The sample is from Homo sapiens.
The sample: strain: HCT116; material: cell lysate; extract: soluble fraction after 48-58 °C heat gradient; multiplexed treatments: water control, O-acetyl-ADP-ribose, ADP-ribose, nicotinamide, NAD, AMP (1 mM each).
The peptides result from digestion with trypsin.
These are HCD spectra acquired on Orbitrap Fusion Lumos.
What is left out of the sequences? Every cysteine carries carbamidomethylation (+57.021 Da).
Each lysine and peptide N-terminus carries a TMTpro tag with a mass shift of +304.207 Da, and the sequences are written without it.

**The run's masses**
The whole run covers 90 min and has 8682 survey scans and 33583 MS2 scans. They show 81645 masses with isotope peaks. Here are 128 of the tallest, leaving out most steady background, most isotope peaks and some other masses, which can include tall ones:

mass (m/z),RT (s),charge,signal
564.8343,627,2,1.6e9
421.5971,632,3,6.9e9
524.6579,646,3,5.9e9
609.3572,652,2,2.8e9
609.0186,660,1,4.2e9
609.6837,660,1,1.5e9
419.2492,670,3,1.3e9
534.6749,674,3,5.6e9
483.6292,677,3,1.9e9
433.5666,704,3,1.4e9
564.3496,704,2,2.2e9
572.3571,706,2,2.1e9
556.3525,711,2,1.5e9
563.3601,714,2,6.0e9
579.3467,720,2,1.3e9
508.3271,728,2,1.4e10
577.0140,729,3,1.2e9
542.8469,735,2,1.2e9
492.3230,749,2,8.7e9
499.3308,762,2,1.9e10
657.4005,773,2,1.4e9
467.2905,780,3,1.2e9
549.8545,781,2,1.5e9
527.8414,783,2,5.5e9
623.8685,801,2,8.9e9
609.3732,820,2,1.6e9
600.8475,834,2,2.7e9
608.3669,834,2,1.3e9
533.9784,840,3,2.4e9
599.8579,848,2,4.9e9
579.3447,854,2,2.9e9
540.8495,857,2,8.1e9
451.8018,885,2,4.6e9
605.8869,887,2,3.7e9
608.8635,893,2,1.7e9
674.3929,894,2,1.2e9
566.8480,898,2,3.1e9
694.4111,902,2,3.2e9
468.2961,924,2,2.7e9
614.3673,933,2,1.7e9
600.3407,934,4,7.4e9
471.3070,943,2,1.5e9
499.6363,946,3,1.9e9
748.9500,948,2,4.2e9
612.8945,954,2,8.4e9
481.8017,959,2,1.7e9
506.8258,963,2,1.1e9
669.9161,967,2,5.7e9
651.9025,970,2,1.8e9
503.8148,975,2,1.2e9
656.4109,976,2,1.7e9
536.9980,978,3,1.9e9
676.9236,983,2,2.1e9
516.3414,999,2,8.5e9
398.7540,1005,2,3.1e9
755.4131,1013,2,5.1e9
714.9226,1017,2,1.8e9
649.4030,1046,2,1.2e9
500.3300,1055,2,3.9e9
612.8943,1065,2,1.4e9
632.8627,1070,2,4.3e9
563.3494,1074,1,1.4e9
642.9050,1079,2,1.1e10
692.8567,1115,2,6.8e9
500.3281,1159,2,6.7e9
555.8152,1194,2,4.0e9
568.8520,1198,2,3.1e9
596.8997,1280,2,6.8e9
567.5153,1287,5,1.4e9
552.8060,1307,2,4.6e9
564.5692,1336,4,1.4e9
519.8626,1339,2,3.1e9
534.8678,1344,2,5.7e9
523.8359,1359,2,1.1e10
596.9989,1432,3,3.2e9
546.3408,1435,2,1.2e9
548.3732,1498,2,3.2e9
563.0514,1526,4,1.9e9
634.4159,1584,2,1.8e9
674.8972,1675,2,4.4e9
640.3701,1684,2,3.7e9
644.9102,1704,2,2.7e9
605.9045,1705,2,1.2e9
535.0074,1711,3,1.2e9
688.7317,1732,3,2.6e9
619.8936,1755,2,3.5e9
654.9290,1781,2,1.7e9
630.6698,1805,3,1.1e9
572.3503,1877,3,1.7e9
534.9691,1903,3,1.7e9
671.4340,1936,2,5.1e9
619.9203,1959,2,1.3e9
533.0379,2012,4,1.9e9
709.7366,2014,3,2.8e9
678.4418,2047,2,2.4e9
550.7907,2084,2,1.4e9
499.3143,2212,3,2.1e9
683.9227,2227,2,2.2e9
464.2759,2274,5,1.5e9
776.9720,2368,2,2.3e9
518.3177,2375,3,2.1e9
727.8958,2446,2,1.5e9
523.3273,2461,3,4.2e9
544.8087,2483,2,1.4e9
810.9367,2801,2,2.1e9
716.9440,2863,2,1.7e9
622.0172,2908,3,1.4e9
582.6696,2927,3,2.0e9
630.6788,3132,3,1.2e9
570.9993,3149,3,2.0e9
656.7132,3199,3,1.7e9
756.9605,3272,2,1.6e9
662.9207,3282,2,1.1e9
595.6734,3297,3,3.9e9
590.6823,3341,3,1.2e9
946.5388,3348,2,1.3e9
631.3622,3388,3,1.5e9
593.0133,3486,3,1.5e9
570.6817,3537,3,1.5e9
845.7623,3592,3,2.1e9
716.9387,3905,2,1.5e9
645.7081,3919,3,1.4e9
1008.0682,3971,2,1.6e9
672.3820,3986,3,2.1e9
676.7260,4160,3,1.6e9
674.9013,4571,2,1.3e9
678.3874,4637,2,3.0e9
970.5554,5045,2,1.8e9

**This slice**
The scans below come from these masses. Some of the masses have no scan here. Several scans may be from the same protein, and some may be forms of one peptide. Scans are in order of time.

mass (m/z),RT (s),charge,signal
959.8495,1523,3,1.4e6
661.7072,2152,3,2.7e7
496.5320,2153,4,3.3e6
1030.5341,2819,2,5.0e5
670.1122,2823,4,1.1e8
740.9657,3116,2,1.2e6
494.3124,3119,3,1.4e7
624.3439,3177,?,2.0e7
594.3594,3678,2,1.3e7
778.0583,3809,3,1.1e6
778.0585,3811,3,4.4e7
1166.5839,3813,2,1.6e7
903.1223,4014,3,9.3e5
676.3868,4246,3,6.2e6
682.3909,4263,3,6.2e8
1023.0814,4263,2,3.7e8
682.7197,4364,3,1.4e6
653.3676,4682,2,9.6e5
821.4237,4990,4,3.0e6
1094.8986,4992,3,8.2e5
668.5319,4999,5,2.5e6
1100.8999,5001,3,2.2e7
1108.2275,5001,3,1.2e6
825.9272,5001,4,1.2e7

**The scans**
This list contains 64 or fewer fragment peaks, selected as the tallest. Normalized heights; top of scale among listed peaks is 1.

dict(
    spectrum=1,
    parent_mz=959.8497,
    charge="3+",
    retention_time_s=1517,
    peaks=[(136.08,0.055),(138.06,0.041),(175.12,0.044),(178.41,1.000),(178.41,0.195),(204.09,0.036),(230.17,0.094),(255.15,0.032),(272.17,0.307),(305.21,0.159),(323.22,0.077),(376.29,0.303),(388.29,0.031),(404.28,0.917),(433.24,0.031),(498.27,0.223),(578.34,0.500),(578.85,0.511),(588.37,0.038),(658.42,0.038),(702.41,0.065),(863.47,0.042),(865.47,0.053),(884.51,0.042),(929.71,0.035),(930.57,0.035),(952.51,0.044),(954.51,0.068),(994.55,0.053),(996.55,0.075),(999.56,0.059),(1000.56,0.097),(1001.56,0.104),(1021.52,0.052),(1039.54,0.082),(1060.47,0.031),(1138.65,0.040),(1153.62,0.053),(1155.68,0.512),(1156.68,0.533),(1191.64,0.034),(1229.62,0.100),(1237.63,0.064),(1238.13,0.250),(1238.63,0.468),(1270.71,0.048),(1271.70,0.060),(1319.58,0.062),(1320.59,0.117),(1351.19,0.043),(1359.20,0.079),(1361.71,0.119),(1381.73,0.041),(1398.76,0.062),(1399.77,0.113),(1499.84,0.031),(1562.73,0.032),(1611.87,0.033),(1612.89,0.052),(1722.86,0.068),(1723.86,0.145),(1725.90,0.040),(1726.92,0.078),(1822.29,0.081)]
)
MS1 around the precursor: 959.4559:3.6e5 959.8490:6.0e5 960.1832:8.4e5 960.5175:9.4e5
Assigned peaks: imm Y (136.08); y(1) (175.12); y(2)-NH3 (255.15); y(2) (272.17); intact tag (305.21); a(1) (376.29); b(1) (404.28); y(4) (498.27); y(7) 2+ (578.34); y(7) 2+ iso1 (578.85); b(3) (588.37); int PQK (658.42); b(5) (702.41); y(12) 2+ (863.47); b(6) (865.47); int PQKPE (884.51); y(5) (930.57); b(7) (952.51); y(14)-H2O 2+ (954.51); b(8)-H2O (1021.52); b(8) (1039.54); y(7)-NH3 (1138.65); y(7) (1155.68); y(7) iso1 (1156.68); y(20) 2+ (1237.63); y(8) (1270.71); y(8) iso1 (1271.70); y(9)-NH3 (1381.73); y(9) (1398.76); y(11) (1611.87); y(11) iso1 (1612.89); b(14) (1722.86); y(12) (1725.90); y(12) iso1 (1726.92)
Ranking:
  VPSGGYSSINNVQDPQKPEPR, probability 99%
Source protein: Endoplasmic reticulum mannosyl-oligosaccharide 1,2-alpha-mannosidase (MAN1B1, Q9UKM7)

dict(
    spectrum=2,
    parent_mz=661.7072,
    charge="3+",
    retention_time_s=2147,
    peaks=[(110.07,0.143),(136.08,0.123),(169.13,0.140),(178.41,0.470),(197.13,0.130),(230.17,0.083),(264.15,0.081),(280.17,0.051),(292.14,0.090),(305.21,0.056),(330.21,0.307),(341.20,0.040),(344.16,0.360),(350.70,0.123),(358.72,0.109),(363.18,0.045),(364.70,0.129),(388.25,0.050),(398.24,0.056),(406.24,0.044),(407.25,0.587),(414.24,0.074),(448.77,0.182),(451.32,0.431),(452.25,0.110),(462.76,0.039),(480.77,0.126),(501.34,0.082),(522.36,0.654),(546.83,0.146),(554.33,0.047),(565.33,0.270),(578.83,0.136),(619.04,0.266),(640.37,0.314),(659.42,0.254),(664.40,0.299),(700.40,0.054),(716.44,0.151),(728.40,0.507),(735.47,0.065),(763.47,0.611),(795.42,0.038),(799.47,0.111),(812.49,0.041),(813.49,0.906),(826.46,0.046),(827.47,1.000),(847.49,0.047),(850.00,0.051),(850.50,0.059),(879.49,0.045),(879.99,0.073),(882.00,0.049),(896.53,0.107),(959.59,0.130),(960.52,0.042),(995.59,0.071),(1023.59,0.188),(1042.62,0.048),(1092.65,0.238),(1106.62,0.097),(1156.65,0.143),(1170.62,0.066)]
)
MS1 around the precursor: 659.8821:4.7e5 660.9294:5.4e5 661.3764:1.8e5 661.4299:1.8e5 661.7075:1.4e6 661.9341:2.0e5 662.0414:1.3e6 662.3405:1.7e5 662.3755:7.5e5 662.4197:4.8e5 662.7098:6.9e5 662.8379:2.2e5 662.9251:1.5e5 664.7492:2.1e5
Assigned peaks: imm H (110.07); imm Y (136.08); int VP-CO (169.13); int VP (197.13); int PGH (292.14); intact tag (305.21); y(3) 2+ (330.21); int PVM(+15.99) (344.16); y(4) 2+ (358.72); int PGHA (363.18); y(5) 2+ (407.25); y(6)-CH4SO 2+ (448.77); y(1) (451.32); b(1) (452.25); y(6) 2+ (480.77); b(2)-CH4SO (501.34); y(2) (522.36); y(8)-CH4SO 2+ (546.83); b(2) (565.33); y(8) 2+ (578.83); prec-CH4SO 3+ (640.37); y(3) (659.42); b(3)-CH4SO (664.40); a(3) (700.40); y(4) (716.44); b(3) (728.40); b(4)-CH4SO (763.47); a(4) (799.47); y(5) (813.49); b(4) (827.47); y(6)-CH4SO (896.53); b(6)-CH4SO (959.59); y(6) (960.52); a(6) (995.59); b(6) (1023.59); y(8)-CH4SO (1092.65); b(7)-CH4SO (1106.62); y(8) (1156.65); b(7) (1170.62)
Ranking:
  M(+15.99)LYVPVM(+15.99)PGHAK, probability 99%
Source protein: Ubiquitin-like modifier-activating enzyme 6 (UBA6, A0AVT1)

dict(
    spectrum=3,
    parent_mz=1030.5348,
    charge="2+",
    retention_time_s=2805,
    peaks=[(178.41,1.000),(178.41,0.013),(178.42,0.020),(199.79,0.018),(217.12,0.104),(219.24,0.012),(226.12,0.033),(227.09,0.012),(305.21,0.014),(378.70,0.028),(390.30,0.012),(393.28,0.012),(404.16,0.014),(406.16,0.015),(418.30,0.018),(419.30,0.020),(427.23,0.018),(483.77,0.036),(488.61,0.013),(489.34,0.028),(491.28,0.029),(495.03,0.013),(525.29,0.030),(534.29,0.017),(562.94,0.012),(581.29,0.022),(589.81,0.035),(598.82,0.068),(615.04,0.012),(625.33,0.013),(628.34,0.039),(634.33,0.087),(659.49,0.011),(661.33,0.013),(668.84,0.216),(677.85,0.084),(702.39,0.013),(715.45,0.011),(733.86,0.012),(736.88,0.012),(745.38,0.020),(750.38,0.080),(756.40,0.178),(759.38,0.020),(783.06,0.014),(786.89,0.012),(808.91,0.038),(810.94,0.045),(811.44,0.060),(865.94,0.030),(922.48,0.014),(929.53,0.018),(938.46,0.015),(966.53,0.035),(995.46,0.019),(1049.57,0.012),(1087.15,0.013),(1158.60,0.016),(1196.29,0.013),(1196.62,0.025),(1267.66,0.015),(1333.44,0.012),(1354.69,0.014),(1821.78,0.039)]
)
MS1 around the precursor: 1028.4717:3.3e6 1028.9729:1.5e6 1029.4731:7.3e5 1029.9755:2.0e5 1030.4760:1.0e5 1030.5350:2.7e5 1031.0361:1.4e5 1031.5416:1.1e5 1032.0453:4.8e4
Assigned peaks: y(2) (217.12); intact tag (305.21); b(2) (491.28); b(8)-H2O 2+ (589.81); b(8) 2+ (598.82); b(9)-H2O 2+ (625.33); b(3) (628.34); b(9) 2+ (634.33); b(10)-H2O 2+ (668.84); b(10) 2+ (677.85); b(11)-H2O 2+ (750.38); b(4) (756.40); b(11) 2+ (759.38); b(12) 2+ (808.91); b(13) 2+ (865.94); b(14) 2+ (922.48); b(6) (966.53); b(7)-H2O (1049.57); b(8) (1196.62); b(9) (1267.66); b(10) (1354.69)
Ranking:
  ADHQPLTEASYVNLPT, probability 99%
Source protein: Small ribosomal subunit protein uS2B (RPSA2, A0A8I5KQE6) (or a close relative)

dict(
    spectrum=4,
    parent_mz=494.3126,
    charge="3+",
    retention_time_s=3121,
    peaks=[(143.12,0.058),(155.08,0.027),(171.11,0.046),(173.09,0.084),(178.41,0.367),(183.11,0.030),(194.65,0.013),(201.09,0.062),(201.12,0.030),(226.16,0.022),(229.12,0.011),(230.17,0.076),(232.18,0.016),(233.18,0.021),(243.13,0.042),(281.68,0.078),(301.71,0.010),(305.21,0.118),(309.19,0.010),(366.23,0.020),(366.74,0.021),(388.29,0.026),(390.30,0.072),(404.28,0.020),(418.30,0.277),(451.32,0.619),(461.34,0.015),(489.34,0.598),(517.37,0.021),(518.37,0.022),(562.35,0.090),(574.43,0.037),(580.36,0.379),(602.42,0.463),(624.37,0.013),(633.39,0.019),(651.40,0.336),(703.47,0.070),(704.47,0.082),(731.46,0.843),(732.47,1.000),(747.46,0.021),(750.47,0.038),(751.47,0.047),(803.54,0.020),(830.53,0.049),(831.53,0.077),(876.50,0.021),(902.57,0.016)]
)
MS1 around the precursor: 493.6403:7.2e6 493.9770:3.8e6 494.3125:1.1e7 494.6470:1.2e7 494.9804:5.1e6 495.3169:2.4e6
Assigned peaks: int VA-CO (143.12); int VA (171.11); int AE-CO (173.09); int AE (201.09); int EV-CO (201.12); y(1) 2+ (226.16); int EV (229.12); int LE (243.13); y(2)-H2O 2+ (281.68); intact tag (305.21); y(4)-H2O 2+ (366.74); a(1) (390.30); b(1) (418.30); y(1) (451.32); a(2) (461.34); b(2) (489.34); y(2)-H2O (562.35); a(3) (574.43); y(2) (580.36); b(3) (602.42); y(3)-H2O (633.39); y(3) (651.40); a(4) (703.47); b(4) (731.46); y(4) (750.47); b(5) (830.53)
Ranking:
  LALEVAEK, probability 99%
Source protein: Trafficking protein particle complex subunit 4 (TRAPPC4, Q9Y296)

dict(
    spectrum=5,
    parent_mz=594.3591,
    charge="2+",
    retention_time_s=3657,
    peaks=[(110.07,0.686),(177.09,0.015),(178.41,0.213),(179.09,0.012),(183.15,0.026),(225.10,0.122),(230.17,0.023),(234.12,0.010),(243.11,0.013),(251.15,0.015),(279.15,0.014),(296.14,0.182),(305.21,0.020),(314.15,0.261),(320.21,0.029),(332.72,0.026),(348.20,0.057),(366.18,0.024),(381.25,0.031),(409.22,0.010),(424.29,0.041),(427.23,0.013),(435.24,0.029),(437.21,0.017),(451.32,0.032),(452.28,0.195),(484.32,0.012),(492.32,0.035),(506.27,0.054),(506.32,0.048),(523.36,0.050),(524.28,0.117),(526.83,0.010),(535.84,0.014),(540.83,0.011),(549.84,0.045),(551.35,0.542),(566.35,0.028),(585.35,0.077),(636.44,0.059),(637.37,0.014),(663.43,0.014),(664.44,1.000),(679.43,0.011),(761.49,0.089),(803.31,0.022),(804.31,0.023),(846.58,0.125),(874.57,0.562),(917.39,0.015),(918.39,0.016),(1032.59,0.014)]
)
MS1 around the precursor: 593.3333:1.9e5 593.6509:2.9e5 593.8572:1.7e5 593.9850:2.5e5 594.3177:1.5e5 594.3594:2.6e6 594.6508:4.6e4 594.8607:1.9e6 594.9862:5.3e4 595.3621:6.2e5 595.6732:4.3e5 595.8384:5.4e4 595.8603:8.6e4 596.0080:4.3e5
Assigned peaks: imm H (110.07); y(2) (177.09); int HS (225.10); int LH (251.15); y(3)-H2O (296.14); intact tag (305.21); y(3) (314.15); int PLH (348.20); y(4)-H2O (409.22); a(1) (424.29); y(4) (427.23); int PLHS (435.24); b(1) (452.28); y(5)-H2O (506.27); b(6) 2+ (506.32); a(2) (523.36); y(5) (524.28); b(7)-H2O 2+ (540.83); b(7) 2+ (549.84); b(2) (551.35); prec-H2O 2+ (585.35); a(3) (636.44); y(6) (637.37); b(3) (664.44); b(4) (761.49); a(5) (846.58); b(5) (874.57)
Ranking:
  FVIPLHSA, probability 99%
Source protein: Enhancer of mRNA-decapping protein 3 (EDC3, Q96F86)

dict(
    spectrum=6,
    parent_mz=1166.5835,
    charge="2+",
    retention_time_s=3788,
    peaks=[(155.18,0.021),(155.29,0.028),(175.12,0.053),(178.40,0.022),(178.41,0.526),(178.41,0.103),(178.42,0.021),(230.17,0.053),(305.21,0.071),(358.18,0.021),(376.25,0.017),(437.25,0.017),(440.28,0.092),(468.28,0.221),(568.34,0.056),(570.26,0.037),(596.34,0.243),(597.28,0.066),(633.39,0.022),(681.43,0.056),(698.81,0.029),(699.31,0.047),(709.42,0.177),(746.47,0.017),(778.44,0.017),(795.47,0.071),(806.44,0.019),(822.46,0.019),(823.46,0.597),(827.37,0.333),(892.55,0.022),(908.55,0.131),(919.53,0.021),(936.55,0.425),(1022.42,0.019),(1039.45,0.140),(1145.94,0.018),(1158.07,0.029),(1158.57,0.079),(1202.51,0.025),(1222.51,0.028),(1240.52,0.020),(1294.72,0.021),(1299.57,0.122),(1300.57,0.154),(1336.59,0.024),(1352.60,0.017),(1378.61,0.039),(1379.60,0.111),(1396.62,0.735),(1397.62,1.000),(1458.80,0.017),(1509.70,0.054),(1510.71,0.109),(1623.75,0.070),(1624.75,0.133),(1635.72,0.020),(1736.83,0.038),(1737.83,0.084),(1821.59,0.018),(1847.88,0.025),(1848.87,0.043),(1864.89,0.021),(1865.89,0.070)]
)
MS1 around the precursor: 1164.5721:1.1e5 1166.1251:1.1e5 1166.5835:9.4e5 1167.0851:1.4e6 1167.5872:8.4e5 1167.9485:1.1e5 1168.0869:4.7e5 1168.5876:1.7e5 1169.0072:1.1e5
Assigned peaks: y(1) (175.12); intact tag (305.21); int PPY (358.18); y(3) (437.25); a(1) (440.28); b(1) (468.28); a(2) (568.34); int PPYPD (570.26); b(2) (596.34); y(4) (597.28); a(3) (681.43); y(11) 2+ (698.81); y(11) 2+ iso1 (699.31); b(3) (709.42); a(4) (795.47); b(4)-NH3 (806.44); b(4) (823.46); y(6) (827.37); a(5) (908.55); b(5)-NH3 (919.53); b(5) (936.55); y(8)-NH3 (1022.42); y(8) (1039.45); prec-NH3 2+ (1158.07); y(9) (1202.51); y(10) (1299.57); y(10) iso1 (1300.57); y(11)-H2O (1378.61); y(11)-NH3 (1379.60); y(11) (1396.62); y(11) iso1 (1397.62); y(12) (1509.70); y(13) (1623.75); y(13) iso1 (1624.75); y(14) (1736.83); y(15) (1864.89)
Ranking:
  YQLNLPPYPDTECVYR, probability 99%
Source protein: NAD(P)H-hydrate epimerase (NAXE, Q8NCW5)

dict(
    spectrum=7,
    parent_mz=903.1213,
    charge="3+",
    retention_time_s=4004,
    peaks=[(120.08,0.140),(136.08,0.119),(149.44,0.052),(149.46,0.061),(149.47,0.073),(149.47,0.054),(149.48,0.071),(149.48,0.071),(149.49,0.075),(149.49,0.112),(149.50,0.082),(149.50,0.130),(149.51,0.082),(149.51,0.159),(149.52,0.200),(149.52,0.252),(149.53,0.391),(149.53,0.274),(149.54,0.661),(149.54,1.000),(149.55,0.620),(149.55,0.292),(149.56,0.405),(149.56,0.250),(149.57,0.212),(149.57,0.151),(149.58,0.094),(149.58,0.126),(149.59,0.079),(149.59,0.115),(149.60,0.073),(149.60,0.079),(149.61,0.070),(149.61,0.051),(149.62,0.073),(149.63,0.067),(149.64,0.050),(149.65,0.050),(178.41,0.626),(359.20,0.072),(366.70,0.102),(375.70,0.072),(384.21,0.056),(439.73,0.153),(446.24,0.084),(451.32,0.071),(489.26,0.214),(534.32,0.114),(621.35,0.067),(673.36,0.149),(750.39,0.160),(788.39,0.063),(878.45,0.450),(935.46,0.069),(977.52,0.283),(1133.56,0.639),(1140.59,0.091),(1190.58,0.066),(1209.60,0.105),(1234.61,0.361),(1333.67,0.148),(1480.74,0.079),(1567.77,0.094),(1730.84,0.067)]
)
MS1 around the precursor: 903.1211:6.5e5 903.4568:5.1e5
Assigned peaks: imm F (120.08); imm Y (136.08); y(3) (359.20); y(4) (446.24); b(2) (534.32); b(3) (621.35); y(6) (673.36); b(4) (750.39); y(7) (788.39); b(5) (878.45); y(8) (935.46); b(6) (977.52); y(10) (1133.56); b(7) (1140.59); b(8)-H2O (1209.60); y(11) (1234.61); y(12) (1333.67); y(13) (1480.74); y(14) (1567.77); y(15) (1730.84)
Ranking:
  TQSEQVYSFVTPTFDQVSPSR, probability 99%
Source protein: Plexin-A3 (PLXNA3, P51805)

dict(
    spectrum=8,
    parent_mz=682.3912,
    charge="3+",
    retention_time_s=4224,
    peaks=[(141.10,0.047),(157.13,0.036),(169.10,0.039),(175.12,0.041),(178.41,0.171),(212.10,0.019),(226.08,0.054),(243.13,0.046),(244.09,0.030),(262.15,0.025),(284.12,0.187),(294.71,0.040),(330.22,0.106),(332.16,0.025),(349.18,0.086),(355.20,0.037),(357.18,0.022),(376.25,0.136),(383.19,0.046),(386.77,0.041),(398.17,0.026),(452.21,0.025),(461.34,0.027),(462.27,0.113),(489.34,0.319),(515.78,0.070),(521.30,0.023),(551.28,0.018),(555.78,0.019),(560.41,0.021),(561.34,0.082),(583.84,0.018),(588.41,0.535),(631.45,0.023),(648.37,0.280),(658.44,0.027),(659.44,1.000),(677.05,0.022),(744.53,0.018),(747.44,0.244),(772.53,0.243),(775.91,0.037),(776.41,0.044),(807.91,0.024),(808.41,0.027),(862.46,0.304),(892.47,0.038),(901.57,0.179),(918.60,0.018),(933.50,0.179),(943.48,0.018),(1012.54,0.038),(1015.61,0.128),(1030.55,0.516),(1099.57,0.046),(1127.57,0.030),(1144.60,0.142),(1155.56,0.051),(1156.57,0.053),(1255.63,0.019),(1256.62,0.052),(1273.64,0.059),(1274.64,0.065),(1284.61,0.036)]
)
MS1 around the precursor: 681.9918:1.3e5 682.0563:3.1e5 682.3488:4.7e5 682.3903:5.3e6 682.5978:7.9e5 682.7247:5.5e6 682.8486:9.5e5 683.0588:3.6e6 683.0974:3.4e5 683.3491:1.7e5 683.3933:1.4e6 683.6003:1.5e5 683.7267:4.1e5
Assigned peaks: int PA-CO (141.10); int PA (169.10); y(1) (175.12); int NP (212.10); int EN-H2O (226.08); int IE (243.13); int EN (244.09); y(2) (262.15); int PAD (284.12); y(3)-NH3 (332.16); y(3) (349.18); int IEN (357.18); b(1) (376.25); int PADV (383.19); int NPAD (398.17); a(2) (461.34); y(4) (462.27); b(2) (489.34); y(10) 2+ (515.78); a(3) (560.41); y(5) (561.34); b(3) (588.41); a(4) (631.45); y(6) (648.37); b(4) (659.44); a(5) (744.53); y(7) (747.44); b(5) (772.53); y(8) (862.46); b(6) (901.57); y(9) (933.50); y(10)-H2O (1012.54); b(7) (1015.61); y(10) (1030.55); y(11)-NH3 (1127.57); y(11) (1144.60); y(12)-H2O (1255.63); y(12)-NH3 (1256.62); y(12) (1273.64); y(12) iso1 (1274.64)
Ranking:
  AIVAIENPADVSVISSR, probability 99%
Source protein: Small ribosomal subunit protein uS2B (RPSA2, A0A8I5KQE6) (or a close relative)

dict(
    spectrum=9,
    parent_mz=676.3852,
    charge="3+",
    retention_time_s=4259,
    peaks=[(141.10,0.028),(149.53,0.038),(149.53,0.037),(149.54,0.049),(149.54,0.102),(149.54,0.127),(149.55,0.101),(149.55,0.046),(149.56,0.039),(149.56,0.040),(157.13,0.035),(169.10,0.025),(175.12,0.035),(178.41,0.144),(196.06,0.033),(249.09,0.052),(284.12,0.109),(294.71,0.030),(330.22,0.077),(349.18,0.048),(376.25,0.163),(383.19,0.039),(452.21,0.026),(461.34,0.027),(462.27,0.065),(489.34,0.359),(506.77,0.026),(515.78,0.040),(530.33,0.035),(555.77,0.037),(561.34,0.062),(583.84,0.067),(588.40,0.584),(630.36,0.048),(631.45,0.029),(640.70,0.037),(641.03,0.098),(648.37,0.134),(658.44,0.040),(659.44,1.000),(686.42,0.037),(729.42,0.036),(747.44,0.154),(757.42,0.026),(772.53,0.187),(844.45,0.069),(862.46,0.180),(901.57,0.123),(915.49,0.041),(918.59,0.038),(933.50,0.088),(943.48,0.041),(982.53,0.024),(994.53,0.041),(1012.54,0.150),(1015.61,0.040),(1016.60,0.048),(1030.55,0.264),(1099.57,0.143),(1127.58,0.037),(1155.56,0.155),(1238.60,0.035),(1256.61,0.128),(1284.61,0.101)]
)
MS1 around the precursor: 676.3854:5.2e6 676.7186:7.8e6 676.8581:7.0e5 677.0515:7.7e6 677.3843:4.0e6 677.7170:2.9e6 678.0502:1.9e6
Assigned peaks: no ion series assigned
Ranking: unknown

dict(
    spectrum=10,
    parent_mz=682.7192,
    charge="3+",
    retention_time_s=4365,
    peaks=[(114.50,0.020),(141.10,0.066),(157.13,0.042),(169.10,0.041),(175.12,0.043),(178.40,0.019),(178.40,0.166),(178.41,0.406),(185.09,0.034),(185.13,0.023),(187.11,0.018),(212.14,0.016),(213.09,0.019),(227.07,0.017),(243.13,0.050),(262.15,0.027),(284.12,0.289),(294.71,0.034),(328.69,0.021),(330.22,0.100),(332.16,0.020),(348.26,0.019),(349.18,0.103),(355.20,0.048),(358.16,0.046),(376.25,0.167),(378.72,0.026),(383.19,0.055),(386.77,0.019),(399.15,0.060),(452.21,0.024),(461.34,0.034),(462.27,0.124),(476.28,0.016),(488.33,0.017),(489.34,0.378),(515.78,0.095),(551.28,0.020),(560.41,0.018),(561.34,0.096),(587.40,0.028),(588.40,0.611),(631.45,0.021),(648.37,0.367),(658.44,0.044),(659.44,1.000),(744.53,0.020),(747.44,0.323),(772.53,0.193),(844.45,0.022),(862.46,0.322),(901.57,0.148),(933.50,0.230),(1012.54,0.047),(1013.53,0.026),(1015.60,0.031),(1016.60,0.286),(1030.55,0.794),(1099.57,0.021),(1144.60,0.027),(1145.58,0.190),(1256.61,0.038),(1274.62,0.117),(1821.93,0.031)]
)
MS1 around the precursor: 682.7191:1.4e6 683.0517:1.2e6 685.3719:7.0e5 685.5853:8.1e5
Compared with scan 8, the neutral mass is about 0.98 Da heavier. Shared peaks include scan 8's y(4), y(5), y(6), y(7), y(8), y(9), y(10) and y(10) 2+. Shifted by that mass: scan 8's b(7) to 1016.60, y(11) to 1145.58, y(12) to 1274.62.
Assigned peaks: int PA-CO (141.10); int AI-CO (157.13); int PA (169.10); y(1) (175.12); int N(+0.98)P-CO (185.09); int AI (185.13); int VS (187.11); int N(+0.98)P (213.09); int IE (243.13); y(2) (262.15); int N(+0.98)PA (284.12); y(3)-NH3 (332.16); a(1) (348.26); y(3) (349.18); int IEN(+0.98) (358.16); b(1) (376.25); int PADV (383.19); int N(+0.98)PAD (399.15); a(2) (461.34); y(4) (462.27); b(2) (489.34); y(10) 2+ (515.78); a(3) (560.41); y(5) (561.34); b(3) (588.40); a(4) (631.45); y(6) (648.37); b(4) (659.44); a(5) (744.53); y(7) (747.44); b(5) (772.53); y(8)-H2O (844.45); y(8) (862.46); b(6) (901.57); y(9) (933.50); y(10)-H2O (1012.54); y(10)-NH3 (1013.53); b(7) (1016.60); y(10) (1030.55); y(11) (1145.58); y(12)-H2O (1256.61); y(12) (1274.62)
Ranking:
  AIVAIEN(+0.98)PADVSVISSR, probability 99%
Source protein: Small ribosomal subunit protein uS2B (RPSA2, A0A8I5KQE6) (or a close relative)

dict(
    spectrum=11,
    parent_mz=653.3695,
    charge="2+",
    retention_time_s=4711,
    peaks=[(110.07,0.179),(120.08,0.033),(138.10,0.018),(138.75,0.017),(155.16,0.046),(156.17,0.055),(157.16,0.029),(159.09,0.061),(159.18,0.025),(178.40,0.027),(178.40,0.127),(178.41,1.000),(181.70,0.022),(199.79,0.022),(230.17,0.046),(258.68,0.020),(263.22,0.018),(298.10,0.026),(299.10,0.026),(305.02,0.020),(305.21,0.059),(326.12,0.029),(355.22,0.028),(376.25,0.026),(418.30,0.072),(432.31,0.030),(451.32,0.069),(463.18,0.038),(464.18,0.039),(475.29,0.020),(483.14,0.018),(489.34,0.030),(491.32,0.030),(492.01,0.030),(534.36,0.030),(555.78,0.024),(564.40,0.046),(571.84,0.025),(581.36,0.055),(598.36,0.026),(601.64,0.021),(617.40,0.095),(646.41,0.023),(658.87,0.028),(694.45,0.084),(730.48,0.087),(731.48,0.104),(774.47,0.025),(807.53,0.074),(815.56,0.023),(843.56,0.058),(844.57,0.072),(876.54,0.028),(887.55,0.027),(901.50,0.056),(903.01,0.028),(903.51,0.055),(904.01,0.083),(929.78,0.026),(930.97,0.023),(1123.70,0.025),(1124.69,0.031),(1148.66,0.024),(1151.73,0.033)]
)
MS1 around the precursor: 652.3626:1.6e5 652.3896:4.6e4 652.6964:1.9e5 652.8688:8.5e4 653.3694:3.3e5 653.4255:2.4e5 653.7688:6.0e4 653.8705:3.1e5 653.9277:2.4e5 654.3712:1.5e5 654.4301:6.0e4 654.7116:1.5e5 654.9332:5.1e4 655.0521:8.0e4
Assigned peaks: imm H (110.07); imm F (120.08); intact tag (305.21); y(2) (326.12); b(1) (376.25); y(3) (463.18); b(2) (489.34); b(3) (617.40); b(4) (730.48); b(5) (843.56)
Ranking:
  ALQLLHCF, probability 70%
Source protein: Ubiquitin-like modifier-activating enzyme 6 (UBA6, A0AVT1), if the peptide is right

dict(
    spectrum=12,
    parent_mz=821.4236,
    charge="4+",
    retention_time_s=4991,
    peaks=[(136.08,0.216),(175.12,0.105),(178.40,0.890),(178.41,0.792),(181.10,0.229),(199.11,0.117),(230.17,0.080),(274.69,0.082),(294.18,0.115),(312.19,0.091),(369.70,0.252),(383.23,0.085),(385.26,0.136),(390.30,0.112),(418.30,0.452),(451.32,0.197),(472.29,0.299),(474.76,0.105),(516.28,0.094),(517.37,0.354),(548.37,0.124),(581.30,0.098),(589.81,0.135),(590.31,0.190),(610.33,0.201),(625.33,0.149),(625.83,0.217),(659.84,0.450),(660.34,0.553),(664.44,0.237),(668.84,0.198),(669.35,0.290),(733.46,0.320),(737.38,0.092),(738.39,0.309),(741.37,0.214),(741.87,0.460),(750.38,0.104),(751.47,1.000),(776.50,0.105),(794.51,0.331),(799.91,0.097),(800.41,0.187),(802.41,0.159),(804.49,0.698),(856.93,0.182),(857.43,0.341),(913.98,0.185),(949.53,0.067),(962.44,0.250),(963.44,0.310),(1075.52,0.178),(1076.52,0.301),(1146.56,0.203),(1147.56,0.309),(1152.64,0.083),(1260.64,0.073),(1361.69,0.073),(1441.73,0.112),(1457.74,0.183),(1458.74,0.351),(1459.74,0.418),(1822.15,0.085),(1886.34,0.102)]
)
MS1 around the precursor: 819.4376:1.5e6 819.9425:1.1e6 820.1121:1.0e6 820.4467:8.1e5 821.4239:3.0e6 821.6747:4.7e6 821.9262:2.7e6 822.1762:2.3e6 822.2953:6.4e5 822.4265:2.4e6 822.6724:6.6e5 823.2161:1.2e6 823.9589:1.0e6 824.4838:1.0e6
Assigned peaks: imm Y (136.08); y(1) (175.12); int PLT-H2O (294.18); int PLT (312.19); b(4) 2+ (369.70); int PTIA (383.23); y(3) (385.26); y(4) (472.29); b(6) 2+ (474.76); b(7)-H2O 2+ (516.28); b(8) 2+ (589.81); b(8) 2+ iso1 (590.31); b(3) (610.33); b(9) 2+ (625.33); b(9) 2+ iso1 (625.83); b(10)-H2O 2+ (659.84); b(10)-H2O 2+ iso1 (660.34); b(10) 2+ (668.84); b(10) 2+ iso1 (669.35); b(4) (738.39); b(11)-H2O 2+ (741.37); b(11) 2+ (750.38); b(12) 2+ (799.91); b(12) 2+ iso1 (800.41); y(7) (802.41); b(13) 2+ (856.93); b(13) 2+ iso1 (857.43); y(8) (962.44); y(9) (1075.52); y(10) (1146.56); y(13) (1457.74)
Ranking:
  AD(-18.01)HQPLTEASYVNLPTIALCNTDSPLR, probability 85%
Source protein: Small ribosomal subunit protein uS2B (RPSA2, A0A8I5KQE6) (or a close relative)

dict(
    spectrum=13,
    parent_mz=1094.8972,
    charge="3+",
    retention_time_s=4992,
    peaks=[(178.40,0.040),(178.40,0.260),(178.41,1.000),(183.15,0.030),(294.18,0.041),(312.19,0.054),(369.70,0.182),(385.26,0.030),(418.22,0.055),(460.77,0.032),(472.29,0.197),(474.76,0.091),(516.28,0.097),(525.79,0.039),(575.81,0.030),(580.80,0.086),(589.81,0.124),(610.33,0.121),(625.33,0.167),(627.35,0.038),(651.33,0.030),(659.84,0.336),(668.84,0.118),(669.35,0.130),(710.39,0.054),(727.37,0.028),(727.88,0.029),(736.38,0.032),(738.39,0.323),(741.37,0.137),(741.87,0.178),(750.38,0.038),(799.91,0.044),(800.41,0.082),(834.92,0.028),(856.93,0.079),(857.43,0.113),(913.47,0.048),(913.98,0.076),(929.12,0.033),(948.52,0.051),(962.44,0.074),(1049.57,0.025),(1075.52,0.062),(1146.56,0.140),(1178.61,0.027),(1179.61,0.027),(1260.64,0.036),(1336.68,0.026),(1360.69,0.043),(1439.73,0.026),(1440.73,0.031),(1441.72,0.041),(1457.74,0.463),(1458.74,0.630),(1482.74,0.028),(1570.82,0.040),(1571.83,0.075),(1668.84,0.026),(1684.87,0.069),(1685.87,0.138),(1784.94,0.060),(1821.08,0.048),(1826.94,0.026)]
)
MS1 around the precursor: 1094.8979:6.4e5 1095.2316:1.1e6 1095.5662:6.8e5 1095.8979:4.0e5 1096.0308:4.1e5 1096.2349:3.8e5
The same neutral mass as scan 12, at another charge and at about the same time. Shared peaks include scan 12's b(12) 2+, b(13) 2+, y(3), y(4), y(8), y(9), y(10) and y(13).
Assigned peaks: int PLT-H2O (294.18); int PLT (312.19); b(4) 2+ (369.70); y(3) (385.26); b(5) 2+ (418.22); y(4) (472.29); b(6) 2+ (474.76); b(7)-H2O 2+ (516.28); b(8)-H2O 2+ (580.80); b(8) 2+ (589.81); b(3) (610.33); b(9) 2+ (625.33); b(10)-H2O 2+ (659.84); b(10) 2+ (668.84); b(10) 2+ iso1 (669.35); a(4) (710.39); b(4) (738.39); b(11)-H2O 2+ (741.37); b(11)-H2O 2+ iso1 (741.87); b(11) 2+ (750.38); b(12) 2+ (799.91); b(12) 2+ iso1 (800.41); b(13) 2+ (856.93); b(13) 2+ iso1 (857.43); b(14) 2+ (913.47); b(14) 2+ iso1 (913.98); b(6) (948.52); y(8) (962.44); b(7) (1049.57); y(9) (1075.52); y(10) (1146.56); b(8) (1178.61); b(8) iso1 (1179.61); b(10) (1336.68); y(12) (1360.69); y(13)-H2O (1439.73); y(13)-NH3 (1440.73); y(13)-NH3 iso1 (1441.72); y(13) (1457.74); y(13) iso1 (1458.74); y(14) (1570.82); y(14) iso1 (1571.83); y(15) (1684.87); y(15) iso1 (1685.87)
Ranking:
  AD(-18.01)HQPLTEASYVNLPTIALCNTDSPLR, probability 85%
Source protein: Small ribosomal subunit protein uS2B (RPSA2, A0A8I5KQE6) (or a close relative)

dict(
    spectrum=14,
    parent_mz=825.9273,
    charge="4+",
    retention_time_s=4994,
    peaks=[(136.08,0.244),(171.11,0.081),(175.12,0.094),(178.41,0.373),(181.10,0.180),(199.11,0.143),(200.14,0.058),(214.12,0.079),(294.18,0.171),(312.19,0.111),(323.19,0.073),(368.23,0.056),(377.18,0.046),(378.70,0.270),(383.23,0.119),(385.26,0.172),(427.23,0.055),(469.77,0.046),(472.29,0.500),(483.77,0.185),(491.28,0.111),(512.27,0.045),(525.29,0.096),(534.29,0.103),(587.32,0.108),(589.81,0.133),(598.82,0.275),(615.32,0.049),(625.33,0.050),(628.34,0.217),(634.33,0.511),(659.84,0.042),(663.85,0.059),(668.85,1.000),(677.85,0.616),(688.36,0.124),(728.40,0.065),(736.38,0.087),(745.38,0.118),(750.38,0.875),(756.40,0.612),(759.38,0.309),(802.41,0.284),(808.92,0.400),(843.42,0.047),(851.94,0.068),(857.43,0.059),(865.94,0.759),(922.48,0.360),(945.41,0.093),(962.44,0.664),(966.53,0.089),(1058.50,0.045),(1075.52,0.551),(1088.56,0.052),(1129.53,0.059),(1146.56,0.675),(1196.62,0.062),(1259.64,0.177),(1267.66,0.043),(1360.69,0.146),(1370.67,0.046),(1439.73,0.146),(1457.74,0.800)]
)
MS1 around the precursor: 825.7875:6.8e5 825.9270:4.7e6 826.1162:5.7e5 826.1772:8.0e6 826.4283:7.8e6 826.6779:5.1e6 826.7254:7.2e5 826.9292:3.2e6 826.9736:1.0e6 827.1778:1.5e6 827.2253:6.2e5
Relative to scan 13, the neutral mass is about 18.01 Da heavier. Recurring here: scan 13's y(3), y(4), y(8), y(9), y(10), y(12) and y(13). Shifted by that mass, divided by the ion's charge: that scan's b(3) to 628.34, b(4) to 756.40, b(4) 2+ to 378.70, b(5) 2+ to 427.23, b(6) to 966.53.
Assigned peaks: imm Y (136.08); int PT-CO (171.11); y(1) (175.12); int PT-H2O (181.10); int PT (199.11); int VN (214.12); int PLT-H2O (294.18); int PLT (312.19); y(3)-NH3 (368.23); int YVN (377.18); b(4) 2+ (378.70); int PTIA (383.23); y(3) (385.26); b(5) 2+ (427.23); y(4) (472.29); b(6) 2+ (483.77); b(2) (491.28); int PLTEA (512.27); b(7)-H2O 2+ (525.29); b(7) 2+ (534.29); y(5) (587.32); b(8)-H2O 2+ (589.81); b(8) 2+ (598.82); b(9)-H2O 2+ (625.33); b(3) (628.34); b(9) 2+ (634.33); b(10)-H2O 2+ (668.85); b(10) 2+ (677.85); y(6) (688.36); a(4) (728.40); b(11)-H2O 2+ (750.38); b(4) (756.40); b(11) 2+ (759.38); y(7) (802.41); b(12) 2+ (808.92); b(13)-NH3 2+ (857.43); b(13) 2+ (865.94); b(14) 2+ (922.48); y(8)-NH3 (945.41); y(8) (962.44); b(6) (966.53); y(9)-NH3 (1058.50); y(9) (1075.52); y(10)-NH3 (1129.53); y(10) (1146.56); b(8) (1196.62); y(11) (1259.64); b(9) (1267.66); y(12) (1360.69); y(13)-H2O (1439.73); y(13) (1457.74)
Ranking:
  ADHQPLTEASYVNLPTIALCNTDSPLR, probability 99%
Source protein: Small ribosomal subunit protein uS2B (RPSA2, A0A8I5KQE6) (or a close relative)

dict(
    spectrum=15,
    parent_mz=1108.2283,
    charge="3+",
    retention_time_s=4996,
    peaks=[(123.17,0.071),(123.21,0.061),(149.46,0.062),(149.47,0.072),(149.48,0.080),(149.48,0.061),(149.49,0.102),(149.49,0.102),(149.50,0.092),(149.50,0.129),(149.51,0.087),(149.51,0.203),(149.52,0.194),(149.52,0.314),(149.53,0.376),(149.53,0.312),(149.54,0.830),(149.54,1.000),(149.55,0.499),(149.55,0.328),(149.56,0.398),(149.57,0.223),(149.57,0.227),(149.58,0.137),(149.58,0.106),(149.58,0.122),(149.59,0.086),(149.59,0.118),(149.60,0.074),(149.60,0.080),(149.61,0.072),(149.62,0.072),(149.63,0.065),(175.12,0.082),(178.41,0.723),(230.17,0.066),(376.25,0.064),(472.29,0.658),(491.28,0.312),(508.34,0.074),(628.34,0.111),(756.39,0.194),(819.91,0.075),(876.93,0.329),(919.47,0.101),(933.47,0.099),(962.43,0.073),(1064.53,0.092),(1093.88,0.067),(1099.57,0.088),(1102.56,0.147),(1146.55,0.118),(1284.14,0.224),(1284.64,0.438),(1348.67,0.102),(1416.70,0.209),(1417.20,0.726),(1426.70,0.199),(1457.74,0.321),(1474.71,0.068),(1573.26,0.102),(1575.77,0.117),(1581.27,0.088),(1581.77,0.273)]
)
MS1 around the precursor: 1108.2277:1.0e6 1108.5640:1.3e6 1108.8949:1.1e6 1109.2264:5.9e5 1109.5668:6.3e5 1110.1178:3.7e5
Assigned peaks: y(1) (175.12); b(1) (376.25); y(4) (472.29); b(2) (491.28); b(3) (628.34); b(4) (756.39); b(12) 2+ (819.91); b(13) 2+ (876.93); b(14) 2+ (933.47); y(8) (962.43); prec-NH3 3+ (1102.56); y(10) (1146.55); y(23) 2+ (1284.14); y(23) 2+ iso1 (1284.64); y(25) 2+ (1416.70); b(23)-H2O 2+ (1417.20); y(13) (1457.74)
Ranking:
  ADHQPLTEASYVNLPTIALCNTDSPLR with a sodium ion in place of a proton (+21.982 Da); the site is not settled, probability 40%
Source protein: Small ribosomal subunit protein uS2B (RPSA2, A0A8I5KQE6) (or a close relative), if the peptide is right

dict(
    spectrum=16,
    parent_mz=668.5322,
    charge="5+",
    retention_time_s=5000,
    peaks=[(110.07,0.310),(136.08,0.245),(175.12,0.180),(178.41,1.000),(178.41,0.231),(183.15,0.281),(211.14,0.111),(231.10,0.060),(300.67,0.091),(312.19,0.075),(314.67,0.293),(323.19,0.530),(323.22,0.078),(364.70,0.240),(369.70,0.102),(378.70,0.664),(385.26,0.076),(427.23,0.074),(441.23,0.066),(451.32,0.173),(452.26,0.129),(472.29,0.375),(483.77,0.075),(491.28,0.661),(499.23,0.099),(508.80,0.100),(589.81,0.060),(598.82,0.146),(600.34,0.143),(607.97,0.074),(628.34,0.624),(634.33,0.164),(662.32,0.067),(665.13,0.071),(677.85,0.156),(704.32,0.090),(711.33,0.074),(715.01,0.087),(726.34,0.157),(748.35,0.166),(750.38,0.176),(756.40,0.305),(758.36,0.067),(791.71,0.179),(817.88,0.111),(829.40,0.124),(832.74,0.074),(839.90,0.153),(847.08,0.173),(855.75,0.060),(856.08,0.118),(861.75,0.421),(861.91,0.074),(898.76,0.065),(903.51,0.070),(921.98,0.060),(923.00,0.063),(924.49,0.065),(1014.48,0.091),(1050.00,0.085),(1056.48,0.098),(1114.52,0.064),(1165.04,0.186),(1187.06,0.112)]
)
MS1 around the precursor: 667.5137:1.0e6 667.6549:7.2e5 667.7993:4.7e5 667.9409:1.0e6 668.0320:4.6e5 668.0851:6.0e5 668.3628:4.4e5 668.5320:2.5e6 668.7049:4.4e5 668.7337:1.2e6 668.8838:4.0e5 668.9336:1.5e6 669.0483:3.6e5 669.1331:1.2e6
Against scan 14, the neutral mass is about 37.94 Da heavier. The peaks in common include scan 14's b(5) 2+, b(6) 2+, b(8) 2+, b(9) 2+, b(10) 2+, y(1), y(3) and y(4).
Assigned peaks: imm H (110.07); imm Y (136.08); y(1) (175.12); int PL-CO (183.15); int PL (211.14); int TE (231.10); int PLT (312.19); b(3) 2+ (314.67); b(4)-H2O 2+ (369.70); b(4) 2+ (378.70); y(3) (385.26); b(5) 2+ (427.23); int PLTE (441.23); y(4) (472.29); b(6) 2+ (483.77); b(2) (491.28); b(8)-H2O 2+ (589.81); b(8) 2+ (598.82); a(3) (600.34); b(3) (628.34); b(9) 2+ (634.33); prec-NH3 5+ (665.13); b(10) 2+ (677.85); y(13) 2+ (748.35); b(11)-H2O 2+ (750.38); b(4) (756.40); y(15) 2+ (861.91); y(21) 2+ (1187.06)
Ranking:
  ADHQPLTEASYVNLPTIALCNTDSPLR, carrying a calcium ion in place of two protons (+37.947 Da) at an undetermined site, probability 90%
Source protein: Small ribosomal subunit protein uS2B (RPSA2, A0A8I5KQE6) (or a close relative)

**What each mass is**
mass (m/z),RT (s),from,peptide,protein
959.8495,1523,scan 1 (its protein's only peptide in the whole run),VPSGGYSSINNVQDPQKPEPR,MAN1B1 (rests on one peptide)
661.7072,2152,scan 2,M(+15.99)LYVPVM(+15.99)PGHAK,UBA6
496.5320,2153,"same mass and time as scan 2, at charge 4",M(+15.99)LYVPVM(+15.99)PGHAK,UBA6
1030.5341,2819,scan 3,ADHQPLTEASYVNLPT,RPSA2 (or a close relative)
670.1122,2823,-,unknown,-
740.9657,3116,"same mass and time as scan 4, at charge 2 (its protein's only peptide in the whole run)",LALEVAEK,TRAPPC4 (rests on one peptide)
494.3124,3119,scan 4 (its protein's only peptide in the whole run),LALEVAEK,TRAPPC4 (rests on one peptide)
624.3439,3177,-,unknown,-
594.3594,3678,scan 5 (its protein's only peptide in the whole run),FVIPLHSA,EDC3 (rests on one peptide)
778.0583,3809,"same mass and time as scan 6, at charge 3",YQLNLPPYPDTECVYR,NAXE
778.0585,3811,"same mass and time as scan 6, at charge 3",YQLNLPPYPDTECVYR,NAXE
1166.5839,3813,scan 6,YQLNLPPYPDTECVYR,NAXE
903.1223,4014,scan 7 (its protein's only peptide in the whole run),TQSEQVYSFVTPTFDQVSPSR,PLXNA3 (rests on one peptide)
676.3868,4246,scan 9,unknown,-
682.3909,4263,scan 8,AIVAIENPADVSVISSR,RPSA2 (or a close relative)
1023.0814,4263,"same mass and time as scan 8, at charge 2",AIVAIENPADVSVISSR,RPSA2 (or a close relative)
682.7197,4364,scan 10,AIVAIEN(+0.98)PADVSVISSR,RPSA2 (or a close relative)
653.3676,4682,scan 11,ALQLLHCF (uncertain),"UBA6, if the peptide is right"
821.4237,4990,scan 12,AD(-18.01)HQPLTEASYVNLPTIALCNTDSPLR,RPSA2 (or a close relative)
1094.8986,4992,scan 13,AD(-18.01)HQPLTEASYVNLPTIALCNTDSPLR,RPSA2 (or a close relative)
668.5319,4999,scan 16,ADHQPLTEASYVNLPTIALCNTDSPLR + a calcium ion in place of two protons (+37.947 Da) (site open),RPSA2 (or a close relative)
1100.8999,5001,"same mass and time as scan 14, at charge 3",ADHQPLTEASYVNLPTIALCNTDSPLR,RPSA2 (or a close relative)
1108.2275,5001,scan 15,"ADHQPLTEASYVNLPTIALCNTDSPLR and a sodium ion in place of a proton (+21.982 Da), position not fixed by the fragments (only a guess)","RPSA2 (or a close relative), if the peptide is right"
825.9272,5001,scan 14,ADHQPLTEASYVNLPTIALCNTDSPLR,RPSA2 (or a close relative)

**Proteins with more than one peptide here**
- Scans 3, 8, 10, 12, 13, 14 and 16: 3 peptides of Small ribosomal subunit protein uS2B (RPSA2, A0A8I5KQE6). These scans cover residues 64-80 and 129-155 of its 295 residues. Each could also come from a close relative. Scan 15 may belong here too.